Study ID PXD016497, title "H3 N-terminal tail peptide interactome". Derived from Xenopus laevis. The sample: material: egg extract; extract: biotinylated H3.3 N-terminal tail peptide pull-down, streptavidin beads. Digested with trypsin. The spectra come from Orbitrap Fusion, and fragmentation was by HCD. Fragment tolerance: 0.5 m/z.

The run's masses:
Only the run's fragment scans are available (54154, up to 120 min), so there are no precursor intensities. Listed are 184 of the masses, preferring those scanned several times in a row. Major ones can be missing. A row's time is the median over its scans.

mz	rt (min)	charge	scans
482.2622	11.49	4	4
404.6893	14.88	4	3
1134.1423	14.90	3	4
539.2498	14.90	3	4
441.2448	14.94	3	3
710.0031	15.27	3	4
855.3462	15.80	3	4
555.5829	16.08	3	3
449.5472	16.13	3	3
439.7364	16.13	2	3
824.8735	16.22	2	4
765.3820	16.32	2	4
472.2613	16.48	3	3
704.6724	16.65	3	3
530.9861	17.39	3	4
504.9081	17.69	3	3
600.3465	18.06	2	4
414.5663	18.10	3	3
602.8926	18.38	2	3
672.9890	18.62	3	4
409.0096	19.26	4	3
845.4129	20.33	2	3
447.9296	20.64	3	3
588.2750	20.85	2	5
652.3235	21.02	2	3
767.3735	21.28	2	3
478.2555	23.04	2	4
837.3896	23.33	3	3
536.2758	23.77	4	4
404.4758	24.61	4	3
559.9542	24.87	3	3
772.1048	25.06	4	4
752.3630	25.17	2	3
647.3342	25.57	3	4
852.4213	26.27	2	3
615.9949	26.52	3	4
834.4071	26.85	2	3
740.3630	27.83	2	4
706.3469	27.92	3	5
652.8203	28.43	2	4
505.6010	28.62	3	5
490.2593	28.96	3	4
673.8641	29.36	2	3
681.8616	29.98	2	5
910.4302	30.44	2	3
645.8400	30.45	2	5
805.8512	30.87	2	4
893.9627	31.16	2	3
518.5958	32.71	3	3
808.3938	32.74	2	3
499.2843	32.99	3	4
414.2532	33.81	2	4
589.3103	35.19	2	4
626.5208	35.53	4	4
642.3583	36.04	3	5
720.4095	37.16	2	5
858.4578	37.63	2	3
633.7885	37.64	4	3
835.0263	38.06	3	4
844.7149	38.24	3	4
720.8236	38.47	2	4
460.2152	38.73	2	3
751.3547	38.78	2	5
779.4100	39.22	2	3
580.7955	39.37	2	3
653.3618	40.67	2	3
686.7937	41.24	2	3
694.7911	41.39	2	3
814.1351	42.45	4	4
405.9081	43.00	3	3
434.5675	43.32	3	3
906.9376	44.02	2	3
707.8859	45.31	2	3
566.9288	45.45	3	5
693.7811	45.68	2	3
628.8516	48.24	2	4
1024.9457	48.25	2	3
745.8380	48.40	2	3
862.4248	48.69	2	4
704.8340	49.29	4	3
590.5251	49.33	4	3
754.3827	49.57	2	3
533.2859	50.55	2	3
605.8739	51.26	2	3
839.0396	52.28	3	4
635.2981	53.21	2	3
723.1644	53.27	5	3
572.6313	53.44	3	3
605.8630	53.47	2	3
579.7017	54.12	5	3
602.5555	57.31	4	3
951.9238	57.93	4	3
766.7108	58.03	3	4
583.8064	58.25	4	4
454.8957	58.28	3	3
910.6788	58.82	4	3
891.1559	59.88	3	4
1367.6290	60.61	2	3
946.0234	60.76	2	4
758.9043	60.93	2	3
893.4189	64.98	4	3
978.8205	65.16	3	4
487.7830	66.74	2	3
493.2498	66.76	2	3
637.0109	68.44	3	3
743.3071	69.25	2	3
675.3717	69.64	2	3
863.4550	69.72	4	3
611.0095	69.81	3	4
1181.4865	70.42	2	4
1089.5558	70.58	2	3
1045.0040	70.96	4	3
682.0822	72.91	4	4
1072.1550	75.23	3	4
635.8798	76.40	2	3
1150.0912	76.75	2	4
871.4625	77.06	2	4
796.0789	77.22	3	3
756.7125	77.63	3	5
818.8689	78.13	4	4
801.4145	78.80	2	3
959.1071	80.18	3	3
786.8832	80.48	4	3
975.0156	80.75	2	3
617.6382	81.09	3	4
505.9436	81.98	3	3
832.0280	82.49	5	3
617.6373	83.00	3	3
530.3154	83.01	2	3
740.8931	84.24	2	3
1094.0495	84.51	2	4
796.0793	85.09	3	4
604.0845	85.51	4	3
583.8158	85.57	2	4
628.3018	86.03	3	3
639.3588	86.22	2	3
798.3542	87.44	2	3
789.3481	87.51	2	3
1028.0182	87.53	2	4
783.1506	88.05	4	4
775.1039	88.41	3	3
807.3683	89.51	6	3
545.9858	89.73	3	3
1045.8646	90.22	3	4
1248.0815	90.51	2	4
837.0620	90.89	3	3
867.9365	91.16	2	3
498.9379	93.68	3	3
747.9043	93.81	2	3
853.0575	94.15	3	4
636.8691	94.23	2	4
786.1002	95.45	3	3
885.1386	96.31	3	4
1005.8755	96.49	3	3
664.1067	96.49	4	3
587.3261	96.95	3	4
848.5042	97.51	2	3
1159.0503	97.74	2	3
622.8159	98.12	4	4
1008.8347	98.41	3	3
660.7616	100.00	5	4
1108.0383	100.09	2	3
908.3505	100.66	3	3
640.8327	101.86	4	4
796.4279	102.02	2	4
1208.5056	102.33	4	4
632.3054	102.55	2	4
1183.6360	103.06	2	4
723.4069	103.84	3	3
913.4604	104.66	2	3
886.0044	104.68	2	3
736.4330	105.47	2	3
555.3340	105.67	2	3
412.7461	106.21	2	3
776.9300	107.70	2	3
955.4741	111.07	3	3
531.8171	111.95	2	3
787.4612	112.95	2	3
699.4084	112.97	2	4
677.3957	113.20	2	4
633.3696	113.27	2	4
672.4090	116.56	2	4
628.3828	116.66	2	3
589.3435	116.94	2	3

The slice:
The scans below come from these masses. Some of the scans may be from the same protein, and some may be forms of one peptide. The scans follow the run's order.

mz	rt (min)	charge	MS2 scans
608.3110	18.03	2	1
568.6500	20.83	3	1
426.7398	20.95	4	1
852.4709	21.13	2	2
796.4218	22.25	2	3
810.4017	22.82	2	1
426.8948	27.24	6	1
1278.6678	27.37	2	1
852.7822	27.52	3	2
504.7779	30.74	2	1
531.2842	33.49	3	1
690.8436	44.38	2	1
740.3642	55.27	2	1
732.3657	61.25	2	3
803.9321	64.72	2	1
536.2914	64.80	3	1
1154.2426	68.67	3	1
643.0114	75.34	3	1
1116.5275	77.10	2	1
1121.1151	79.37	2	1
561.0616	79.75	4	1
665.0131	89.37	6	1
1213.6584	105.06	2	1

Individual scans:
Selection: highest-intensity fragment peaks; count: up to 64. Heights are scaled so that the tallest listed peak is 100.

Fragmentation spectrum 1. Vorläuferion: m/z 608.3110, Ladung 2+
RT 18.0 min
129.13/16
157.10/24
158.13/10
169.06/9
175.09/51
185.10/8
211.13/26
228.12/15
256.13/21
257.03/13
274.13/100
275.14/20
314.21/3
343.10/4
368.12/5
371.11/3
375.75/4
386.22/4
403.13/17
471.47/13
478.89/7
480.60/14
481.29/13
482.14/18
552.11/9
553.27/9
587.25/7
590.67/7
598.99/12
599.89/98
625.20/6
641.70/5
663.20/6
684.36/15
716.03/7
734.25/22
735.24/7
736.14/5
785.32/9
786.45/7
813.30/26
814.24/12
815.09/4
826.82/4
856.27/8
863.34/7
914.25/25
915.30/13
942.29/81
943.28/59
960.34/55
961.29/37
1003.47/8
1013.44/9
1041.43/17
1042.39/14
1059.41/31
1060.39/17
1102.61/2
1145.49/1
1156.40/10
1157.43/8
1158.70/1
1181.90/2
Fragment matches:
175.09 → y1 +R
274.13 → y2 +V
403.13 → y3 +E
663.20 → y5 +ME
734.25 → y6 +A
368.12 → y6++
863.34 → y7 +E
960.34 → y8 +P
480.60 → y8++
1059.41 → y9 +V
256.13 → b2 +RV
482.14 → b4 +PE
684.36 → b6 +AM
813.30 → b7 +E
942.29 → b8 +E
1041.43 → b9 +V
157.10 → y1-H2O
386.22 → y3-NH3
228.12 → a2
785.32 → a7
1013.44 → a9
735.24 → y6 M+1
814.24 → b7 M+1
943.28 → b8 M+1
961.29 → y8 M+1
1060.39 → y9 M+1
Possible identities:
* RVPEAMEEVR | 99%

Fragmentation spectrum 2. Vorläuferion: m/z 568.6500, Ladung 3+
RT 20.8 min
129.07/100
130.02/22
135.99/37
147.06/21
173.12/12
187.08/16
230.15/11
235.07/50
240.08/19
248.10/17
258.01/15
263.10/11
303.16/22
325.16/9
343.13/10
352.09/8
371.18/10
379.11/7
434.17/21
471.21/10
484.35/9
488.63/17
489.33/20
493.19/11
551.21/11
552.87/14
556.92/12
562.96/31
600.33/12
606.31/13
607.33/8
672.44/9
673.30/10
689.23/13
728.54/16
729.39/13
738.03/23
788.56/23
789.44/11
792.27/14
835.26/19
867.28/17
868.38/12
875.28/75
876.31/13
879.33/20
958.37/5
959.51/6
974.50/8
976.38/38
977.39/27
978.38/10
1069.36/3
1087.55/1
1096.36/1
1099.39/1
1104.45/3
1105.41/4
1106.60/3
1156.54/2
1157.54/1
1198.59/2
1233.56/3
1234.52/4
Fragment matches:
147.06 → y1 +K
248.10 → y2 +T
379.11 → y3 +M
493.19 → y4 +N
792.27 → y7 +SVL
879.33 → y8 +S
976.38 → y9 +P
488.63 → y9++
1104.45 → y10 +K
552.87 → y10++
1233.56 → y11 +E
738.03 → y13++ +LQ
788.56 → y14++ +T
230.15 → b2 +KT
343.13 → b3 +L
471.21 → b4 +Q
600.33 → b5 +E
129.07 → y1-H2O
958.37 → y9-H2O
959.51 → y9-NH3
672.44 → y12-H2O++
325.16 → b3-H2O
606.31 → y5 or b11++
728.54 → b6 or b13++
562.96 → p-H2O+++
977.39 → y9 M+1
Possible identities:
* KTLQEKPSSVLNMTK | 99%

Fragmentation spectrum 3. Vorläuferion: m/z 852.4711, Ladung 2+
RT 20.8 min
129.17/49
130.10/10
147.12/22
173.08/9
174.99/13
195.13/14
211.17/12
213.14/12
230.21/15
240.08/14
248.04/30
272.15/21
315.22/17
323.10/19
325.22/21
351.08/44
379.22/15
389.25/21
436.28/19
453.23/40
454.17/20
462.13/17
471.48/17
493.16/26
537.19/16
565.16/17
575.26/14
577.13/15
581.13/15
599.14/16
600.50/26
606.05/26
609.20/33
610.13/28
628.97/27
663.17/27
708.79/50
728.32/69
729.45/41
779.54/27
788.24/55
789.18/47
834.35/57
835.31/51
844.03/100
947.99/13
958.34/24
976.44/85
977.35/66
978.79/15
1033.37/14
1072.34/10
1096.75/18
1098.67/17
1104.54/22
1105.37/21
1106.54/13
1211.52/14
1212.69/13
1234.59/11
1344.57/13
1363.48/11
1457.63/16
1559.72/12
The same neutral mass as scan 2, in a different charge state and at about the same time. Shared peaks include that scan's b2, y1, y2, y3, y4, y9, y10 and y14++.
Fragment matches:
147.12 → y1 +K
248.04 → y2 +T
379.22 → y3 +M
493.16 → y4 +N
976.44 → y9
1104.54 → y10 +K
788.24 → y14++
230.21 → b2 +KT
728.32 → b6
1098.67 → b10
1211.52 → b11 +L
129.17 → y1-H2O
1344.57 → y12-NH3
213.14 → b2-NH3
325.22 → b3-H2O
453.23 → b4-H2O
315.22 → a3
779.54 → b14++ or y14-H2O++
729.45 → b6 M+1
977.35 → y9 M+1
1212.69 → b11 M+1
Possible identities:
* KTLQEKPSSVLNMTK | 99%

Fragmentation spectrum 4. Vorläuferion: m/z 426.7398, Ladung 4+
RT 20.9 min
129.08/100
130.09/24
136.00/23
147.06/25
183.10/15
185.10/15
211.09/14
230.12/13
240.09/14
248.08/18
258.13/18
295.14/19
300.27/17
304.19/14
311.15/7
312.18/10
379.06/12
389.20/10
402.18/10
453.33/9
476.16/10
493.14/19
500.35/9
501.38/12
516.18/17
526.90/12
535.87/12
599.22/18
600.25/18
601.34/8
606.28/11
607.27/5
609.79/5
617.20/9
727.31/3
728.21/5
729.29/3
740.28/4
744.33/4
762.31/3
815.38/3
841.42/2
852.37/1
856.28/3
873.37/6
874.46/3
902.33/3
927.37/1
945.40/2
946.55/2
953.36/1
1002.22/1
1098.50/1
Same neutral mass as scan 2, in a different charge state and at about the same time. Recurring here: scan 2's b2, b5, y1, y2, y3 and y4.
Fragment matches:
147.06 → y1 +K
248.08 → y2 +T
379.06 → y3 +M
493.14 → y4 +N
606.28 → y5 +L
617.20 → y11++
230.12 → b2 +KT
600.25 → b5 +LQE
500.35 → b9++
1098.50 → b10 +V
129.08 → y1-H2O
476.16 → y4-NH3
601.34 → b5 M+1
607.27 → y5 M+1
Possible identities:
* KTLQEKPSSVLNMTK | 99%

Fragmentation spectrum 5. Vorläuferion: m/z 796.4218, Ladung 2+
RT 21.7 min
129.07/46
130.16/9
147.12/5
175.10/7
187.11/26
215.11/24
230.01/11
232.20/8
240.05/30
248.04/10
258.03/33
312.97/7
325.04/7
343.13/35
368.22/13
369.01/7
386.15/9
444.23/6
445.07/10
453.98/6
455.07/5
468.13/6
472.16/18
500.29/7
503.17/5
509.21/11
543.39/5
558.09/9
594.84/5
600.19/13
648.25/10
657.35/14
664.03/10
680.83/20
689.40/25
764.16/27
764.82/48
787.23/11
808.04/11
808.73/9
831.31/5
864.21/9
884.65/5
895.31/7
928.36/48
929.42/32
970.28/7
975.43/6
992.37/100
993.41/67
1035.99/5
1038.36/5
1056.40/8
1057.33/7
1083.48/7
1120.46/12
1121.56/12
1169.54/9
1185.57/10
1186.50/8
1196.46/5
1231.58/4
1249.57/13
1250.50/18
Against scan 3, the neutral mass is about 112.10 Da lighter. Shared peaks include scan 3's y1 and y2. Moved by the same mass: that scan's y10 to 992.37 (y9 here).
Fragment matches:
147.12 → y1 +K
248.04 → y2 +T
509.21 → y4 +NM(ox)
895.31 → y8
992.37 → y9 +P
1120.46 → y10 +K
1249.57 → y11 +E
689.40 → y12++ +Q
215.11 → b2 +TL
343.13 → b3 +Q
472.16 → b4 +E
600.19 → b5 +K
970.28 → b9
1083.48 → b10 +L
129.07 → y1-H2O
230.01 → y2-H2O
975.43 → y9-NH3
1231.58 → y11-H2O
325.04 → b3-H2O
187.11 → a2
444.23 → a4
1169.54 → a11
787.23 → p-H2O++
993.41 → y9 M+1
Possible identities:
* TLQEKPSSVLNM(ox)TK | 99%

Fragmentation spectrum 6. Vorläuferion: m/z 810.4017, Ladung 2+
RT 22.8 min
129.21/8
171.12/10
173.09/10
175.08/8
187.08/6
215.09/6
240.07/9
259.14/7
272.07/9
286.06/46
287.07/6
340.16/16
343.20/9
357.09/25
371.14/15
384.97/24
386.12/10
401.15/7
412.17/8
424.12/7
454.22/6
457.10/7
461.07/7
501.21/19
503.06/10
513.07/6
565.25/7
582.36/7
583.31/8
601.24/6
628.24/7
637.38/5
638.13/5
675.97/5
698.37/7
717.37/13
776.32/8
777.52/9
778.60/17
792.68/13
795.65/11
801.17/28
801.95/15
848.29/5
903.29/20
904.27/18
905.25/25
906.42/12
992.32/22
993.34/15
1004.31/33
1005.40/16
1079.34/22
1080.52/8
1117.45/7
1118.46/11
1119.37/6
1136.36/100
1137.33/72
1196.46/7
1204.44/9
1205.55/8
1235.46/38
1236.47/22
Fragment matches:
175.08 → y1 +R
848.29 → y8
905.25 → y9 +G
992.32 → y10 +S
1079.34 → y11 +S
1136.36 → y12 +G
1235.46 → y13 +V
171.12 → b2 +IG
286.06 → b3 +D
384.97 → b4 +V
628.24 → b7 +VGS
215.09 → y2-NH3
1118.46 → y12-H2O
357.09 → a4
513.07 → a6
801.17 → p-H2O++
906.42 → y9 M+1
993.34 → y10 M+1
1080.52 → y11 M+1
1137.33 → y12 M+1
1236.47 → y13 M+1
Possible identities:
* IGDVVGSSGATQQTSGR | 99%

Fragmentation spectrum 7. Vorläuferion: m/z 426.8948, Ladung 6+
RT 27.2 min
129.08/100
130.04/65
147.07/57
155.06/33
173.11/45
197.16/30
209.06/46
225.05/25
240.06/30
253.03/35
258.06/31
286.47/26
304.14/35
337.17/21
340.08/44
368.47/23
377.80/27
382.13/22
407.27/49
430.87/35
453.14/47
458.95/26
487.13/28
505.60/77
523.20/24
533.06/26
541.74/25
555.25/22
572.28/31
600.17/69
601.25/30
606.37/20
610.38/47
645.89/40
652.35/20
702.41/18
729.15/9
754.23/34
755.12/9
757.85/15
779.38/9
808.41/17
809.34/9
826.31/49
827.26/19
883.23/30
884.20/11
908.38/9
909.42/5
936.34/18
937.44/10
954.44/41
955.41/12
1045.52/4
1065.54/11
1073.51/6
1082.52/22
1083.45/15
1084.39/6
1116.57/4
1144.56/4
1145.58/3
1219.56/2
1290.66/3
Fragment matches:
147.07 → y1 +K
826.31 → y7
954.44 → y8 +K
1082.52 → y9 +Q
541.74 → y9++
1219.56 → y10 +H
610.38 → y10++
1290.66 → y11 +A
645.89 → y11++
430.87 → y11+++
702.41 → y12++ +I
453.14 → b4
600.17 → b5 +F
754.23 → b7 +PG
377.80 → b7++
883.23 → b8 +E
129.08 → y1-H2O
258.06 → y2-H2O
555.25 → y5-H2O
808.41 → y7-H2O
1065.54 → y9-NH3
936.34 → b9-H2O
173.11 → a2
757.85 → y13-NH3++ or y13-H2O++
601.25 → b5 M+1
755.12 → b7 M+1
827.26 → y7 M+1
884.20 → b8 M+1
955.41 → y8 M+1
1083.45 → y9 M+1
Possible identities:
* LSHDFPGEAAQIAHQKPRPTVEK | 99%

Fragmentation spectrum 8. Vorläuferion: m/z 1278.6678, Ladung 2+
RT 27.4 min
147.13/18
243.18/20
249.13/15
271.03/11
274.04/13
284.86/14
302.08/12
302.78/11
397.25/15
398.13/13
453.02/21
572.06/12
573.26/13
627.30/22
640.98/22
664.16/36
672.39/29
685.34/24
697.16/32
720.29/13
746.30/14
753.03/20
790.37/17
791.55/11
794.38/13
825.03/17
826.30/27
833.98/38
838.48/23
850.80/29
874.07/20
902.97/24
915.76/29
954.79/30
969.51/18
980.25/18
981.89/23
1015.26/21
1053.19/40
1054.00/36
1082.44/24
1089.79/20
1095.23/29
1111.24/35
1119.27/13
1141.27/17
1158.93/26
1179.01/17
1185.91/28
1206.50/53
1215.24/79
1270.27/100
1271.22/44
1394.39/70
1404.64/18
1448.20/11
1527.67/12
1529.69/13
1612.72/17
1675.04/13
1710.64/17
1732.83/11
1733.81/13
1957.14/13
The same neutral mass as scan 7, at another charge and at about the same time. Shared peaks include scan 7's b4, y1, y7 and y9.
Fragment matches:
147.13 → y1 +K
573.26 → y5
826.30 → y7 +PR
1082.44 → y9 +QK
1179.01 → y21++
453.02 → b4
697.16 → b6 +FP
572.06 → a5
Possible identities:
* LSHDFPGEAAQIAHQKPRPTVEK | 90%

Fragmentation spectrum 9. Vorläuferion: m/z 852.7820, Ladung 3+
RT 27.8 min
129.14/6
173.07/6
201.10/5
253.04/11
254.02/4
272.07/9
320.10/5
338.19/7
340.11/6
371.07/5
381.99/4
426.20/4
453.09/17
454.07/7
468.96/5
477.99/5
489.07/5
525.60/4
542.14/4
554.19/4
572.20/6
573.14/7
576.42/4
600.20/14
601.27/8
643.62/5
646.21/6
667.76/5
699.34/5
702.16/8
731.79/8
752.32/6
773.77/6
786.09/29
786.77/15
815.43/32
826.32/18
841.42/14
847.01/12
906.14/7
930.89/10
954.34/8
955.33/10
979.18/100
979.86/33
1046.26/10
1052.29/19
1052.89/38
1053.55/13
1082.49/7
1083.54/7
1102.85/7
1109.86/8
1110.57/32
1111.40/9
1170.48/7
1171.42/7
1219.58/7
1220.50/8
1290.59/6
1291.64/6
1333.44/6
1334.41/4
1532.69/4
Same neutral mass as scan 7, at another charge. Recurring here: that scan's b4, b5, y7, y10 and y11.
Fragment matches:
573.14 → y5
826.32 → y7 +PR
1219.58 → y10 +HQK
1290.59 → y11 +A
930.89 → y17++
979.18 → y18++ +P
1052.89 → y19++ +F
1110.57 → y20++ +D
786.09 → y21+++ +H
815.43 → y22+++ +S
201.10 → b2 +LS
338.19 → b3 +H
453.09 → b4 +D
600.20 → b5 +F
954.34 → b9
320.10 → b3-H2O
173.07 → a2
572.20 → a5
702.16 → y19+++ or y12++
847.01 → p-H2O+++
454.07 → b4 M+1
1291.64 → y11 M+1
Possible identities:
* LSHDFPGEAAQIAHQKPRPTVEK | 99%

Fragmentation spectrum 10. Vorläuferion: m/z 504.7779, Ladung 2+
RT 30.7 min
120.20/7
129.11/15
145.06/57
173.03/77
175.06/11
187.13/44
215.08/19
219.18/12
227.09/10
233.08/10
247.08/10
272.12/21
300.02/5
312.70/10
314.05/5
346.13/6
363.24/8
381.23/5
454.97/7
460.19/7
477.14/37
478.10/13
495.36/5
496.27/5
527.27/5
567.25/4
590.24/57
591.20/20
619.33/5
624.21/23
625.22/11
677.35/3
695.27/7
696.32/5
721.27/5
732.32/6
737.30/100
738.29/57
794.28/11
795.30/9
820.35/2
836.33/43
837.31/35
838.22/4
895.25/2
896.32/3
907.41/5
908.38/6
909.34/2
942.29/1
Fragment matches:
175.06 → y1 +R
363.24 → y3 +TS
477.14 → y4 +N
590.24 → y5 +I
737.30 → y6 +F
836.33 → y7 +V
907.41 → y8 +A
173.03 → b2 +TA
272.12 → b3 +V
346.13 → y3-NH3
460.19 → y4-NH3
145.06 → a2
478.10 → y4 M+1
591.20 → y5 M+1
738.29 → y6 M+1
Possible identities:
* TAVFINTSR | 99%

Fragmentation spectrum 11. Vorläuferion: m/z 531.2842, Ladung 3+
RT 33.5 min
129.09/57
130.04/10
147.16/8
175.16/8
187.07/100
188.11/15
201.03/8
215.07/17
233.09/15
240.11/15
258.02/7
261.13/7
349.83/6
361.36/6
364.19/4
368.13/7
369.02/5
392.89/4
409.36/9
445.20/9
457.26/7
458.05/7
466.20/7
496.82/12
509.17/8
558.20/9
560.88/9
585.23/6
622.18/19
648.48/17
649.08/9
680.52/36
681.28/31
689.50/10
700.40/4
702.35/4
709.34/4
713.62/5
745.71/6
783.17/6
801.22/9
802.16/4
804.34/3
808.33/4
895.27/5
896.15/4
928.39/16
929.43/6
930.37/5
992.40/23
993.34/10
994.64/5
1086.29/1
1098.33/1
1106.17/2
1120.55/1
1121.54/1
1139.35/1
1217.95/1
Same neutral mass as scan 5, in a different charge state, but 12 min later. The peaks in common include scan 5's b2, y1, y4, y8, y9, y10 and y12++.
Fragment matches:
147.16 → y1 +K
509.17 → y4 +NM(ox)T
622.18 → y5 +L
361.36 → y6++ +V
808.33 → y7 +S
895.27 → y8 +S
992.40 → y9 +P
496.82 → y9++
1120.55 → y10 +K
560.88 → y10++
689.50 → y12++ +QE
745.71 → y13++ +L
215.07 → b2 +TL
392.89 → b7++
129.09 → y1-H2O
680.52 → y12-H2O++
187.07 → a2
896.15 → y8 M+1
993.34 → y9 M+1
Possible identities:
* TLQEKPSSVLNM(ox)TK | 99%

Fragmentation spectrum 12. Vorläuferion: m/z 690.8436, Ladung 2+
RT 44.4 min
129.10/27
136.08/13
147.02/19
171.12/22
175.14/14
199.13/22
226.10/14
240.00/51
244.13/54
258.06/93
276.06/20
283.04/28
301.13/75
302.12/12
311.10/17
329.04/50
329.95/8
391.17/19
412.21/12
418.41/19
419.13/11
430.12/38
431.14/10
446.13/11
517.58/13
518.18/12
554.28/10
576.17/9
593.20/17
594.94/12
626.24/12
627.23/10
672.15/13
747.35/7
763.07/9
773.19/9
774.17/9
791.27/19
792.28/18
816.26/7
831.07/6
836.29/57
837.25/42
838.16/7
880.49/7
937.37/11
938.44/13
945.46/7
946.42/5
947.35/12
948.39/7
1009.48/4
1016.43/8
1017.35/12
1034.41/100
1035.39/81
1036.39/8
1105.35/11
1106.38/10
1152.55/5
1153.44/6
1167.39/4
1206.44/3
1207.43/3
Fragment matches:
244.13 → y2 +PK
391.17 → y3 +F
554.28 → y4 +Y
836.29 → y7 +PNA
419.13 → y7++
937.37 → y8 +T
1034.41 → y9 +P
518.18 → y9++
175.14 → b2 +SS
276.06 → b3 +T
129.10 → y1-H2O
226.10 → y2-H2O
1016.43 → y9-H2O
594.94 → y11-H2O++
258.06 → b3-H2O
329.04 → b4-H2O
147.02 → y1 or a2
136.08 → immonium Y
1035.39 → y9 M+1
Possible identities:
* SSTAPTPNAYFPK | 99%

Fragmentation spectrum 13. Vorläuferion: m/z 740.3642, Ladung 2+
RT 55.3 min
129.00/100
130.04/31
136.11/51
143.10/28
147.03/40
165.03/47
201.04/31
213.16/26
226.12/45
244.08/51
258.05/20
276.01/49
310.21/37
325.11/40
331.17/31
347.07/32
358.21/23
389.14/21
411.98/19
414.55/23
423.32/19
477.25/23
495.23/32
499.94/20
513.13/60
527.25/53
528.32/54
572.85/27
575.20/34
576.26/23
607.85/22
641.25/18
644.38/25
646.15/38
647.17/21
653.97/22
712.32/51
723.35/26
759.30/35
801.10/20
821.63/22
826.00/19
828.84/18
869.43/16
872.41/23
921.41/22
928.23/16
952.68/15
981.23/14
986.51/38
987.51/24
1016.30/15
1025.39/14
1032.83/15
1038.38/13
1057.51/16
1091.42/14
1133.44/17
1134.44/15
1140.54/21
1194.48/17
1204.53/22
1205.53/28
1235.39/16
Fragment matches:
147.03 → y1 +K
389.14 → y3 +LE
575.20 → y5 +GE
646.15 → y6 +A
759.30 → y7 +L
872.41 → y8 +I
986.51 → y9 +N
1133.44 → y10 +M(ox)
1204.53 → y11 +A
347.07 → b3 +M(ox)QA
1091.42 → b10
129.00 → y1-H2O
258.05 → b2-H2O or y2-H2O
276.01 → b2 or y2
647.17 → y6 M+1
987.51 → y9 M+1
Possible identities:
* M(ox)QAM(ox)NILAGELEK | 99%

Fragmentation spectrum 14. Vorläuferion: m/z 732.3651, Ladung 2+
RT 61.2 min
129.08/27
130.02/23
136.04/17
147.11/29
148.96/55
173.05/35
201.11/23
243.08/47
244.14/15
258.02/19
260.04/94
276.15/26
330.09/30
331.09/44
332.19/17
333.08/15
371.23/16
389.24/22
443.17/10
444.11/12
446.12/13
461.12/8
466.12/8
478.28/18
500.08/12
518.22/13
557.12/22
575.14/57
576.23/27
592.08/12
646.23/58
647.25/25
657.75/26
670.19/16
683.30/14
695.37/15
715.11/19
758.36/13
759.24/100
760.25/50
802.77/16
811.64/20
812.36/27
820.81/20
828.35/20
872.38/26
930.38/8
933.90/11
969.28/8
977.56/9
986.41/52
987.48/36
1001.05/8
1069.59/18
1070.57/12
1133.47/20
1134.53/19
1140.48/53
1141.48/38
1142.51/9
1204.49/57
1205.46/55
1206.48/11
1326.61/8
Relative to scan 13, the neutral mass is about 16.00 Da lighter. The peaks in common include scan 13's y3, y5, y6, y7, y8, y9, y10 and y11. Moved by the same mass: that scan's b3 to 331.09.
Fragment matches:
147.11 → y1 +K
276.15 → y2 +E
389.24 → y3 +L
518.22 → y4 +E
575.14 → y5 +G
646.23 → y6 +A
759.24 → y7 +L
872.38 → y8 +I
986.41 → y9 +N
1133.47 → y10 +M(ox)
1204.49 → y11 +A
260.04 → b2 +MQ
331.09 → b3 +A
592.08 → b5 +M(ox)N
129.08 → y1-H2O
258.02 → y2-H2O
500.08 → y4-H2O
557.12 → y5-H2O
969.28 → y9-NH3
461.12 → b4-NH3
576.23 → y5 M+1
647.25 → y6 M+1
760.25 → y7 M+1
987.48 → y9 M+1
Possible identities:
* MQAM(ox)NILAGELEK | 99%

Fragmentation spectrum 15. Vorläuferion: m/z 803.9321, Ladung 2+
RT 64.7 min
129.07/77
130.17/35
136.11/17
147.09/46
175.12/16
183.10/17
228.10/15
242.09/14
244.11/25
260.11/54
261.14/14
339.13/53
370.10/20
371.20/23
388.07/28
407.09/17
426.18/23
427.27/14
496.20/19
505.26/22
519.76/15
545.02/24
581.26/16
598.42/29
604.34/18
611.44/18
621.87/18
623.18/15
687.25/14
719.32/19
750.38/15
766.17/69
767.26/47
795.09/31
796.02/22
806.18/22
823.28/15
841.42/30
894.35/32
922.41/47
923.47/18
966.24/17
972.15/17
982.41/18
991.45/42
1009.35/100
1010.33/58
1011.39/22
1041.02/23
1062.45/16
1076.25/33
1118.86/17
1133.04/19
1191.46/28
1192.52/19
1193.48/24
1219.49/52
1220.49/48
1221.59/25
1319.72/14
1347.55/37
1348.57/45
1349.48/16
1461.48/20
Fragment matches:
147.09 → y1 +K
260.11 → y2 +L
388.07 → y3 +Q
598.42 → y5 +PL
841.42 → y8 +GVS
244.11 → b2 +RS
407.09 → b3 +Y
766.17 → b6 +PFD
823.28 → b7 +G
922.41 → b8 +V
1009.35 → b9 +S
505.26 → b9++
1219.49 → b11 +PL
1347.55 → b12 +Q
242.09 → y2-H2O
370.10 → y3-H2O
371.20 → y3-NH3
581.26 → y5-NH3
806.18 → b7-NH3
991.45 → b9-H2O
129.07 → a1
623.18 → a5
795.09 → p-H2O++
136.11 → immonium Y
923.47 → b8 M+1
1010.33 → b9 M+1
1220.49 → b11 M+1
Possible identities:
* RSYPFDGVSPLQLK | 99%

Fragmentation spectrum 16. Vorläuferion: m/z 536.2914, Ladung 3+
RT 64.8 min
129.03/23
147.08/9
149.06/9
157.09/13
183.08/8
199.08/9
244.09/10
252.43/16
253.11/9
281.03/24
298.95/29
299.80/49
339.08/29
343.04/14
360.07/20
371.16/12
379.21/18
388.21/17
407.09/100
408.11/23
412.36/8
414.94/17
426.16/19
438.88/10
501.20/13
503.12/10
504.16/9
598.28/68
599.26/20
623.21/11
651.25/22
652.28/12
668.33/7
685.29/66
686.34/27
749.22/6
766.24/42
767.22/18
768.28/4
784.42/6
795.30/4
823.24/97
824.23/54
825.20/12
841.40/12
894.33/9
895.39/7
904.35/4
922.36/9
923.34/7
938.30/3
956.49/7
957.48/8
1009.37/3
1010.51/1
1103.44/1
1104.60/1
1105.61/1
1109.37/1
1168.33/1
Same neutral mass as scan 15, in a different charge state and at about the same time. Shared peaks include that scan's b6, b7, b8, b9, y1, y3, y5 and y8.
Fragment matches:
147.08 → y1 +K
388.21 → y3 +QL
501.20 → y4 +L
598.28 → y5 +P
299.80 → y5++
685.29 → y6 +S
343.04 → y6++
784.42 → y7 +V
841.40 → y8 +G
956.49 → y9 +D
1103.44 → y10 +F
244.09 → b2 +RS
407.09 → b3 +Y
651.25 → b5 +PF
766.24 → b6 +D
823.24 → b7 +G
922.36 → b8 +V
1009.37 → b9 +S
371.16 → y3-NH3
668.33 → y6-NH3
749.22 → b6-NH3
904.35 → b8-H2O
623.21 → a5
795.30 → a7
129.03 → a1 or y1-H2O
412.36 → b7++ or y8-H2O++
408.11 → b3 M+1
599.26 → y5 M+1
652.28 → b5 M+1
686.34 → y6 M+1
767.22 → b6 M+1
824.23 → b7 M+1
923.34 → b8 M+1
1010.51 → b9 M+1
Possible identities:
* RSYPFDGVSPLQLK | 99%

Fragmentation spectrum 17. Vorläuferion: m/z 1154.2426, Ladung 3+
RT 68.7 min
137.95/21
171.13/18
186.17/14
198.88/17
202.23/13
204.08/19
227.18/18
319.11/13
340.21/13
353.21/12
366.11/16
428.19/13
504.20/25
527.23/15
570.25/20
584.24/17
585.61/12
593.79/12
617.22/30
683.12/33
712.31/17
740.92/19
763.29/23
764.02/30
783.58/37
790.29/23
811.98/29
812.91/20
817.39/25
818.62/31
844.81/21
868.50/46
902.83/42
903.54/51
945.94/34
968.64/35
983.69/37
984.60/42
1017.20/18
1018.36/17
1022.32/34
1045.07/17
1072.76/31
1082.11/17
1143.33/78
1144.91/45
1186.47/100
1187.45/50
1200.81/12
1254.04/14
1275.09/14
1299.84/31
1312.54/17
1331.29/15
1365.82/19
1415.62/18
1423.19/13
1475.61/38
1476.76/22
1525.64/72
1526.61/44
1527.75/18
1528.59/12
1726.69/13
Fragment matches:
204.08 → y2 +GK
319.11 → y3 +D
504.20 → y5 +GQ
617.22 → y6 +I
817.39 → y8 +TV
1186.47 → y12
593.79 → y12++
1299.84 → y13 +L
1525.64 → y15 +PE
763.29 → y15++
984.60 → y19++
171.13 → b2 +AV
712.31 → b7
683.12 → b13++
811.98 → b15++ +QE
868.50 → b16++ +I
968.64 → b18++ +SL
1017.20 → b19++ +P
1423.19 → b27++
186.17 → y2-H2O
1475.61 → b14-H2O
902.83 → b17-H2O++
1072.76 → b20-H2O++
1187.45 → y12 M+1
1476.76 → b14-H2O M+1
1526.61 → y15 M+1
Possible identities:
* AVLGNKEHQSEN(deam)GQEISLPELPSGQTVIGQDGK | 70%
* AVLGNKEHQ(deam)SENGQEISLPELPSGQTVIGQDGK | 10%
* AVLGN(deam)KEHQSENGQEISLPELPSGQTVIGQDGK | 10%
* AVLGNKEHQSENGQ(deam)EISLPELPSGQTVIGQDGK | 5%

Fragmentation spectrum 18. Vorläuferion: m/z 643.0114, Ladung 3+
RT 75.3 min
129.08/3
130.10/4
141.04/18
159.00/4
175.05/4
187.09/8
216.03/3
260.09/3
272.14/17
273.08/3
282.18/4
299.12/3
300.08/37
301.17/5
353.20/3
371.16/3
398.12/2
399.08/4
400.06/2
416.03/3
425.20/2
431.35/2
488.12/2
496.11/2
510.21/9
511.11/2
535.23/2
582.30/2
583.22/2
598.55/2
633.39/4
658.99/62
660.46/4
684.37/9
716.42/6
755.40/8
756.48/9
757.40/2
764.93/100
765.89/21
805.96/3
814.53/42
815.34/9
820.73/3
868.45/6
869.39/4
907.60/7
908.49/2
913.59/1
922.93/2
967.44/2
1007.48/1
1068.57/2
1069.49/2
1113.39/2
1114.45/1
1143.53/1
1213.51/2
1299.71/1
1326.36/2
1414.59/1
Fragment matches:
175.05 → y1 +R
416.03 → y3 +LQ
658.99 → y11++
716.42 → y12++ +D
764.93 → y13++ +P
814.53 → y14++ +V
907.60 → y15++ +W
300.08 → b2 +LW
756.48 → b13++
282.18 → b2-H2O
272.14 → a2
371.16 → a3
583.22 → a5
510.21 → y8++ or y13+++
159.00 → immonium W
Possible identities:
* LWVPDSPNRGFIELQR | 99%

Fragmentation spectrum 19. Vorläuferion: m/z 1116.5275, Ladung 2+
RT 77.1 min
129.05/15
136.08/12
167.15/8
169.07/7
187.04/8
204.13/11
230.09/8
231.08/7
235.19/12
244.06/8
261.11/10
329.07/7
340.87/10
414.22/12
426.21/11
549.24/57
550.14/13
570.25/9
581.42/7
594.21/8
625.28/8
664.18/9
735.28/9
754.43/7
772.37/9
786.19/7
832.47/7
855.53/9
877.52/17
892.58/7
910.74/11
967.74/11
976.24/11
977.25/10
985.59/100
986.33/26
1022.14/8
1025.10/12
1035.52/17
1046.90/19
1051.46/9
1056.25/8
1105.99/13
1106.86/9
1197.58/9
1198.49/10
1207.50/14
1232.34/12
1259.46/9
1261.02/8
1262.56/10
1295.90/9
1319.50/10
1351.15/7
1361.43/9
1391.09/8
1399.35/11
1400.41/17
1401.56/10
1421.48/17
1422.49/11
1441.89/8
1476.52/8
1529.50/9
Fragment matches:
204.13 → y2 +GK
549.24 → y5 +PFT
664.18 → y6 +D
735.28 → y7 +A
877.52 → y9 +AA
1035.52 → y11 +SA
1198.49 → y12 +Y
1400.41 → y14 +SD
985.59 → y20++
832.47 → b8
1197.58 → b11 +SDY
129.05 → y1-H2O
187.04 → y2-NH3
235.19 → a2
550.14 → y5 M+1
1401.56 → y14 M+1
Possible identities:
* YVPGSSLQSDYSAAAADPFTGK | 90%

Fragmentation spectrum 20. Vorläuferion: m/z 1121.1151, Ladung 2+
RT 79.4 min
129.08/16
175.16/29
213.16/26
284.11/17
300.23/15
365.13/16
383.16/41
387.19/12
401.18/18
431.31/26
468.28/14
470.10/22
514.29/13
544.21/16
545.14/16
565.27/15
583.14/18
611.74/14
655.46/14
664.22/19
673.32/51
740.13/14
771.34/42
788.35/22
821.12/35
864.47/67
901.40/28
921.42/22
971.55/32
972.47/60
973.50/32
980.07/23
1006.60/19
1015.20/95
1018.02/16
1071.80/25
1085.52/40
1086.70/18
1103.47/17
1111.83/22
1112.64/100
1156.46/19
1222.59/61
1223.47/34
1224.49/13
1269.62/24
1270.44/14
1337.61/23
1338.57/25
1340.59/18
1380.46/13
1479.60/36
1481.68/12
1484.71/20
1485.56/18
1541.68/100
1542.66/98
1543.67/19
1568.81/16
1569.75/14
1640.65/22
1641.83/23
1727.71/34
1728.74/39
Fragment matches:
175.16 → y1 +R
431.31 → y3 +KQ
544.21 → y4 +I
673.32 → y5 +E
788.35 → y6 +D
901.40 → y7 +L
972.47 → y8 +A
1085.52 → y9 +L
1222.59 → y10 +H
611.74 → y10++
1337.61 → y11 +D
1484.71 → y12 +F
1541.68 → y13 +G
1640.65 → y14 +V
821.12 → y14++
1727.71 → y15 +S
864.47 → y15++
921.42 → y16++ +L
971.55 → y17++ +T
1015.20 → y18++ +S
1071.80 → y19++ +I
213.16 → b2 +VI
300.23 → b3 +S
401.18 → b4 +T
514.29 → b5 +L
1156.46 → b11
1269.62 → b12 +L
1340.59 → b13 +A
1568.81 → b15 +LD
383.16 → b4-H2O
583.14 → b6-H2O
771.34 → y13++ or y6-NH3
973.50 → y8 M+1
1086.70 → y9 M+1
1223.47 → y10 M+1
1270.44 → b12 M+1
1485.56 → y12 M+1
1542.66 → y13 M+1
1569.75 → b15 M+1
1641.83 → y14 M+1
1728.74 → y15 M+1
Possible identities:
* VISTLSVGFDHLALDEIKQR | 99%

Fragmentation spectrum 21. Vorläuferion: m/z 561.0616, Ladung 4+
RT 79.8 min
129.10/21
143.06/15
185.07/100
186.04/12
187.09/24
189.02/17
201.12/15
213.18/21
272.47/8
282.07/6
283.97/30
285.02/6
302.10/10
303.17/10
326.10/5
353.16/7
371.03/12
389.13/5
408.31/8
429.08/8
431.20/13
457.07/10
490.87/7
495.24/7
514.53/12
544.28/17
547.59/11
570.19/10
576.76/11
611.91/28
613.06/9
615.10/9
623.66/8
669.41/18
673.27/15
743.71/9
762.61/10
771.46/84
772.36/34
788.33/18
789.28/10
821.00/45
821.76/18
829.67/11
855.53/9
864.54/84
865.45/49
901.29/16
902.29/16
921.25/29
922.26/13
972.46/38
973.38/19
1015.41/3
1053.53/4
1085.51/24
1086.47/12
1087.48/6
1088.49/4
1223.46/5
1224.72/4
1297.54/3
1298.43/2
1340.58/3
The same neutral mass as scan 20, at another charge and at about the same time. Recurring here: that scan's y7, y8, y9, y10++, y14++, y15++, y16++ and y18++.
Fragment matches:
303.17 → y2 +QR
431.20 → y3 +K
544.28 → y4 +I
673.27 → y5 +E
788.33 → y6 +D
901.29 → y7 +L
972.46 → y8 +A
1085.51 → y9 +L
611.91 → y10++ +H
408.31 → y10+++
669.41 → y11++ +D
771.46 → y13++ +GF
821.00 → y14++ +V
547.59 → y14+++
864.54 → y15++ +S
576.76 → y15+++
921.25 → y16++ +L
1015.41 → y18++ +ST
213.18 → b2 +VI
1340.58 → b13
855.53 → y15-H2O++
282.07 → b3-H2O
185.07 → a2
789.28 → y6 M+1
973.38 → y8 M+1
1086.47 → y9 M+1
Possible identities:
* VISTLSVGFDHLALDEIKQR | 99%

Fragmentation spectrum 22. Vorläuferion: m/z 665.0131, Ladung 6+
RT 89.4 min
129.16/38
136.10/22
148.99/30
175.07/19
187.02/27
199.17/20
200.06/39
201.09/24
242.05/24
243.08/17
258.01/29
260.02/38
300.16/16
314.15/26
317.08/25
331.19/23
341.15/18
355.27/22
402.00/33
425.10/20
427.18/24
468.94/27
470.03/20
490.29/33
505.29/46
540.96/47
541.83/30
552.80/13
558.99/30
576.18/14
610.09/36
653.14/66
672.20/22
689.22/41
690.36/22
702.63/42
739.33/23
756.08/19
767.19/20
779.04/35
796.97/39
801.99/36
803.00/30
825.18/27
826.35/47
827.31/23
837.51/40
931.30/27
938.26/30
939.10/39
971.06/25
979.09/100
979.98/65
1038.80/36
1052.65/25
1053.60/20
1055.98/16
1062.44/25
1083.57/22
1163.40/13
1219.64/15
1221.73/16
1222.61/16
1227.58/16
Against scan 9, this peptide measures about 1428.71 Da heavier. Recurring here: scan 9's y7, y10, y18++ and y19++.
Fragment matches:
826.35 → y7
1219.64 → y10 +HQK
837.51 → y15++
979.09 → y18++ +PGE
653.14 → y18+++
1052.65 → y19++ +F
1222.61 → y22++ +SHD
260.02 → b2 +MQ
331.19 → b3 +A
576.18 → b5 +MN
689.22 → b6 +I
1227.58 → b23++
129.16 → y1-H2O
258.01 → y2-H2O
242.05 → b2-H2O
672.20 → b6-NH3
690.36 → b6 M+1
827.31 → y7 M+1
Possible identities:
* MQAMNILAGELEKLSHDFPGEAAQIAHQKPRPTVEK | 90%

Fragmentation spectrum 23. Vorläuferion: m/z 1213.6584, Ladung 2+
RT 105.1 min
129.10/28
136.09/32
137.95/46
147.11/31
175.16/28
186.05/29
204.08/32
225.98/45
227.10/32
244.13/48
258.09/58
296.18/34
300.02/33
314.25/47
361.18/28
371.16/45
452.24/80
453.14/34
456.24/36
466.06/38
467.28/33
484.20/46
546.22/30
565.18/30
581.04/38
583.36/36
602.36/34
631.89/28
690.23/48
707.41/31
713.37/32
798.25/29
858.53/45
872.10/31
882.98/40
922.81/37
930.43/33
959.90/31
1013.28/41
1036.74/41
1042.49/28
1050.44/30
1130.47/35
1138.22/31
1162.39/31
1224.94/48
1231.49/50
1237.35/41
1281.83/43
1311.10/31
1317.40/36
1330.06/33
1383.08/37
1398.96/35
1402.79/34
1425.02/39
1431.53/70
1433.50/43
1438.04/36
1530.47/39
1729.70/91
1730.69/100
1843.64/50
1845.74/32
Fragment matches:
175.16 → y1 +R
361.18 → y2 +W
690.23 → y5 +DTL
1130.47 → y9
1231.49 → y10 +T
1431.53 → y12 +TV
1729.70 → y16
1843.64 → y17 +N
314.25 → b3 +LLS
484.20 → b5 +VA
583.36 → b6 +V
1042.49 → y8-NH3
565.18 → b6-H2O
1730.69 → y16 M+1
Possible identities:
* LLSVAVNPSGGTVTAQQLDTLWR | 99%

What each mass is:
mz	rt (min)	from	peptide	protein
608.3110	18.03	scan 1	RVPEAMEEVR	Glyoxylate reductase/hydroxypyruvate reductase (Q6NTT1)
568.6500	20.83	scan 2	KTLQEKPSSVLNMTK	dapl1.L (or a close relative)
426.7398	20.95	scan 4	KTLQEKPSSVLNMTK	dapl1.L (or a close relative)
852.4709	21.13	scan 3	KTLQEKPSSVLNMTK	dapl1.L (or a close relative)
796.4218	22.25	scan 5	TLQEKPSSVLNM(ox)TK	dapl1.L (or a close relative)
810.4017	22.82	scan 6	IGDVVGSSGATQQTSGR	plaa
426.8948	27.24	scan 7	LSHDFPGEAAQIAHQKPRPTVEK	dapl1.L (or a close relative)
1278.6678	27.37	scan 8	LSHDFPGEAAQIAHQKPRPTVEK	dapl1.L (or a close relative)
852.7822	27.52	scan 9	LSHDFPGEAAQIAHQKPRPTVEK	dapl1.L (or a close relative)
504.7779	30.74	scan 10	TAVFINTSR	Glyoxylate reductase/hydroxypyruvate reductase (Q6NTT1)
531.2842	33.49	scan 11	TLQEKPSSVLNM(ox)TK	dapl1.L (or a close relative)
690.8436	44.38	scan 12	SSTAPTPNAYFPK	plaa
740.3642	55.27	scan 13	M(ox)QAM(ox)NILAGELEK	dapl1.L (or a close relative)
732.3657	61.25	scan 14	MQAM(ox)NILAGELEK	dapl1.L (or a close relative)
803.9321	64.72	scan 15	RSYPFDGVSPLQLK	siva1.S
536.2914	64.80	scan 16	RSYPFDGVSPLQLK	siva1.S
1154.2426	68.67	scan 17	AVLGNKEHQSEN(deam)GQEISLPELPSGQTVIGQDGK (site uncertain)	siva1.S
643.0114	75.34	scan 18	LWVPDSPNRGFIELQR	plaa
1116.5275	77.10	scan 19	YVPGSSLQSDYSAAAADPFTGK	plaa
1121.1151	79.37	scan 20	VISTLSVGFDHLALDEIKQR	Glyoxylate reductase/hydroxypyruvate reductase (Q6NTT1)
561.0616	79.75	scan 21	VISTLSVGFDHLALDEIKQR	Glyoxylate reductase/hydroxypyruvate reductase (Q6NTT1)
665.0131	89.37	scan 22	MQAMNILAGELEKLSHDFPGEAAQIAHQKPRPTVEK	dapl1.L (or a close relative)
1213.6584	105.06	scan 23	LLSVAVNPSGGTVTAQQLDTLWR	plaa

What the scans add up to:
- Scans 1, 10, 20 and 21: 3 peptides of Glyoxylate reductase/hydroxypyruvate reductase (LOC398508, Q6NTT1). These scans cover residues 92-111, 140-149 and 252-260 of its 343 residues.
- Scans 2, 3, 4, 5, 7, 8, 9, 11, 13, 14 and 22: 5 peptides of Death-associated protein-like 1.L (dapl1.L, A3KMT2). These scans cover residues 47-97 of its 113 residues. Each could also come from a close relative.
- Scans 6, 12, 18, 19 and 23: 5 peptides of Phospholipase A-2-activating protein (plaa, Q6GM65). These scans cover residues 51-66, 383-399, 503-524, 529-541 and 583-605 of its 799 residues.
- Scans 15, 16 and 17: 2 peptides of Uncharacterized protein LOC100049128 isoform X1 (siva1.S, A0A8J1LMK9). These scans cover residues 4-17 and 52-84 of its 196 residues.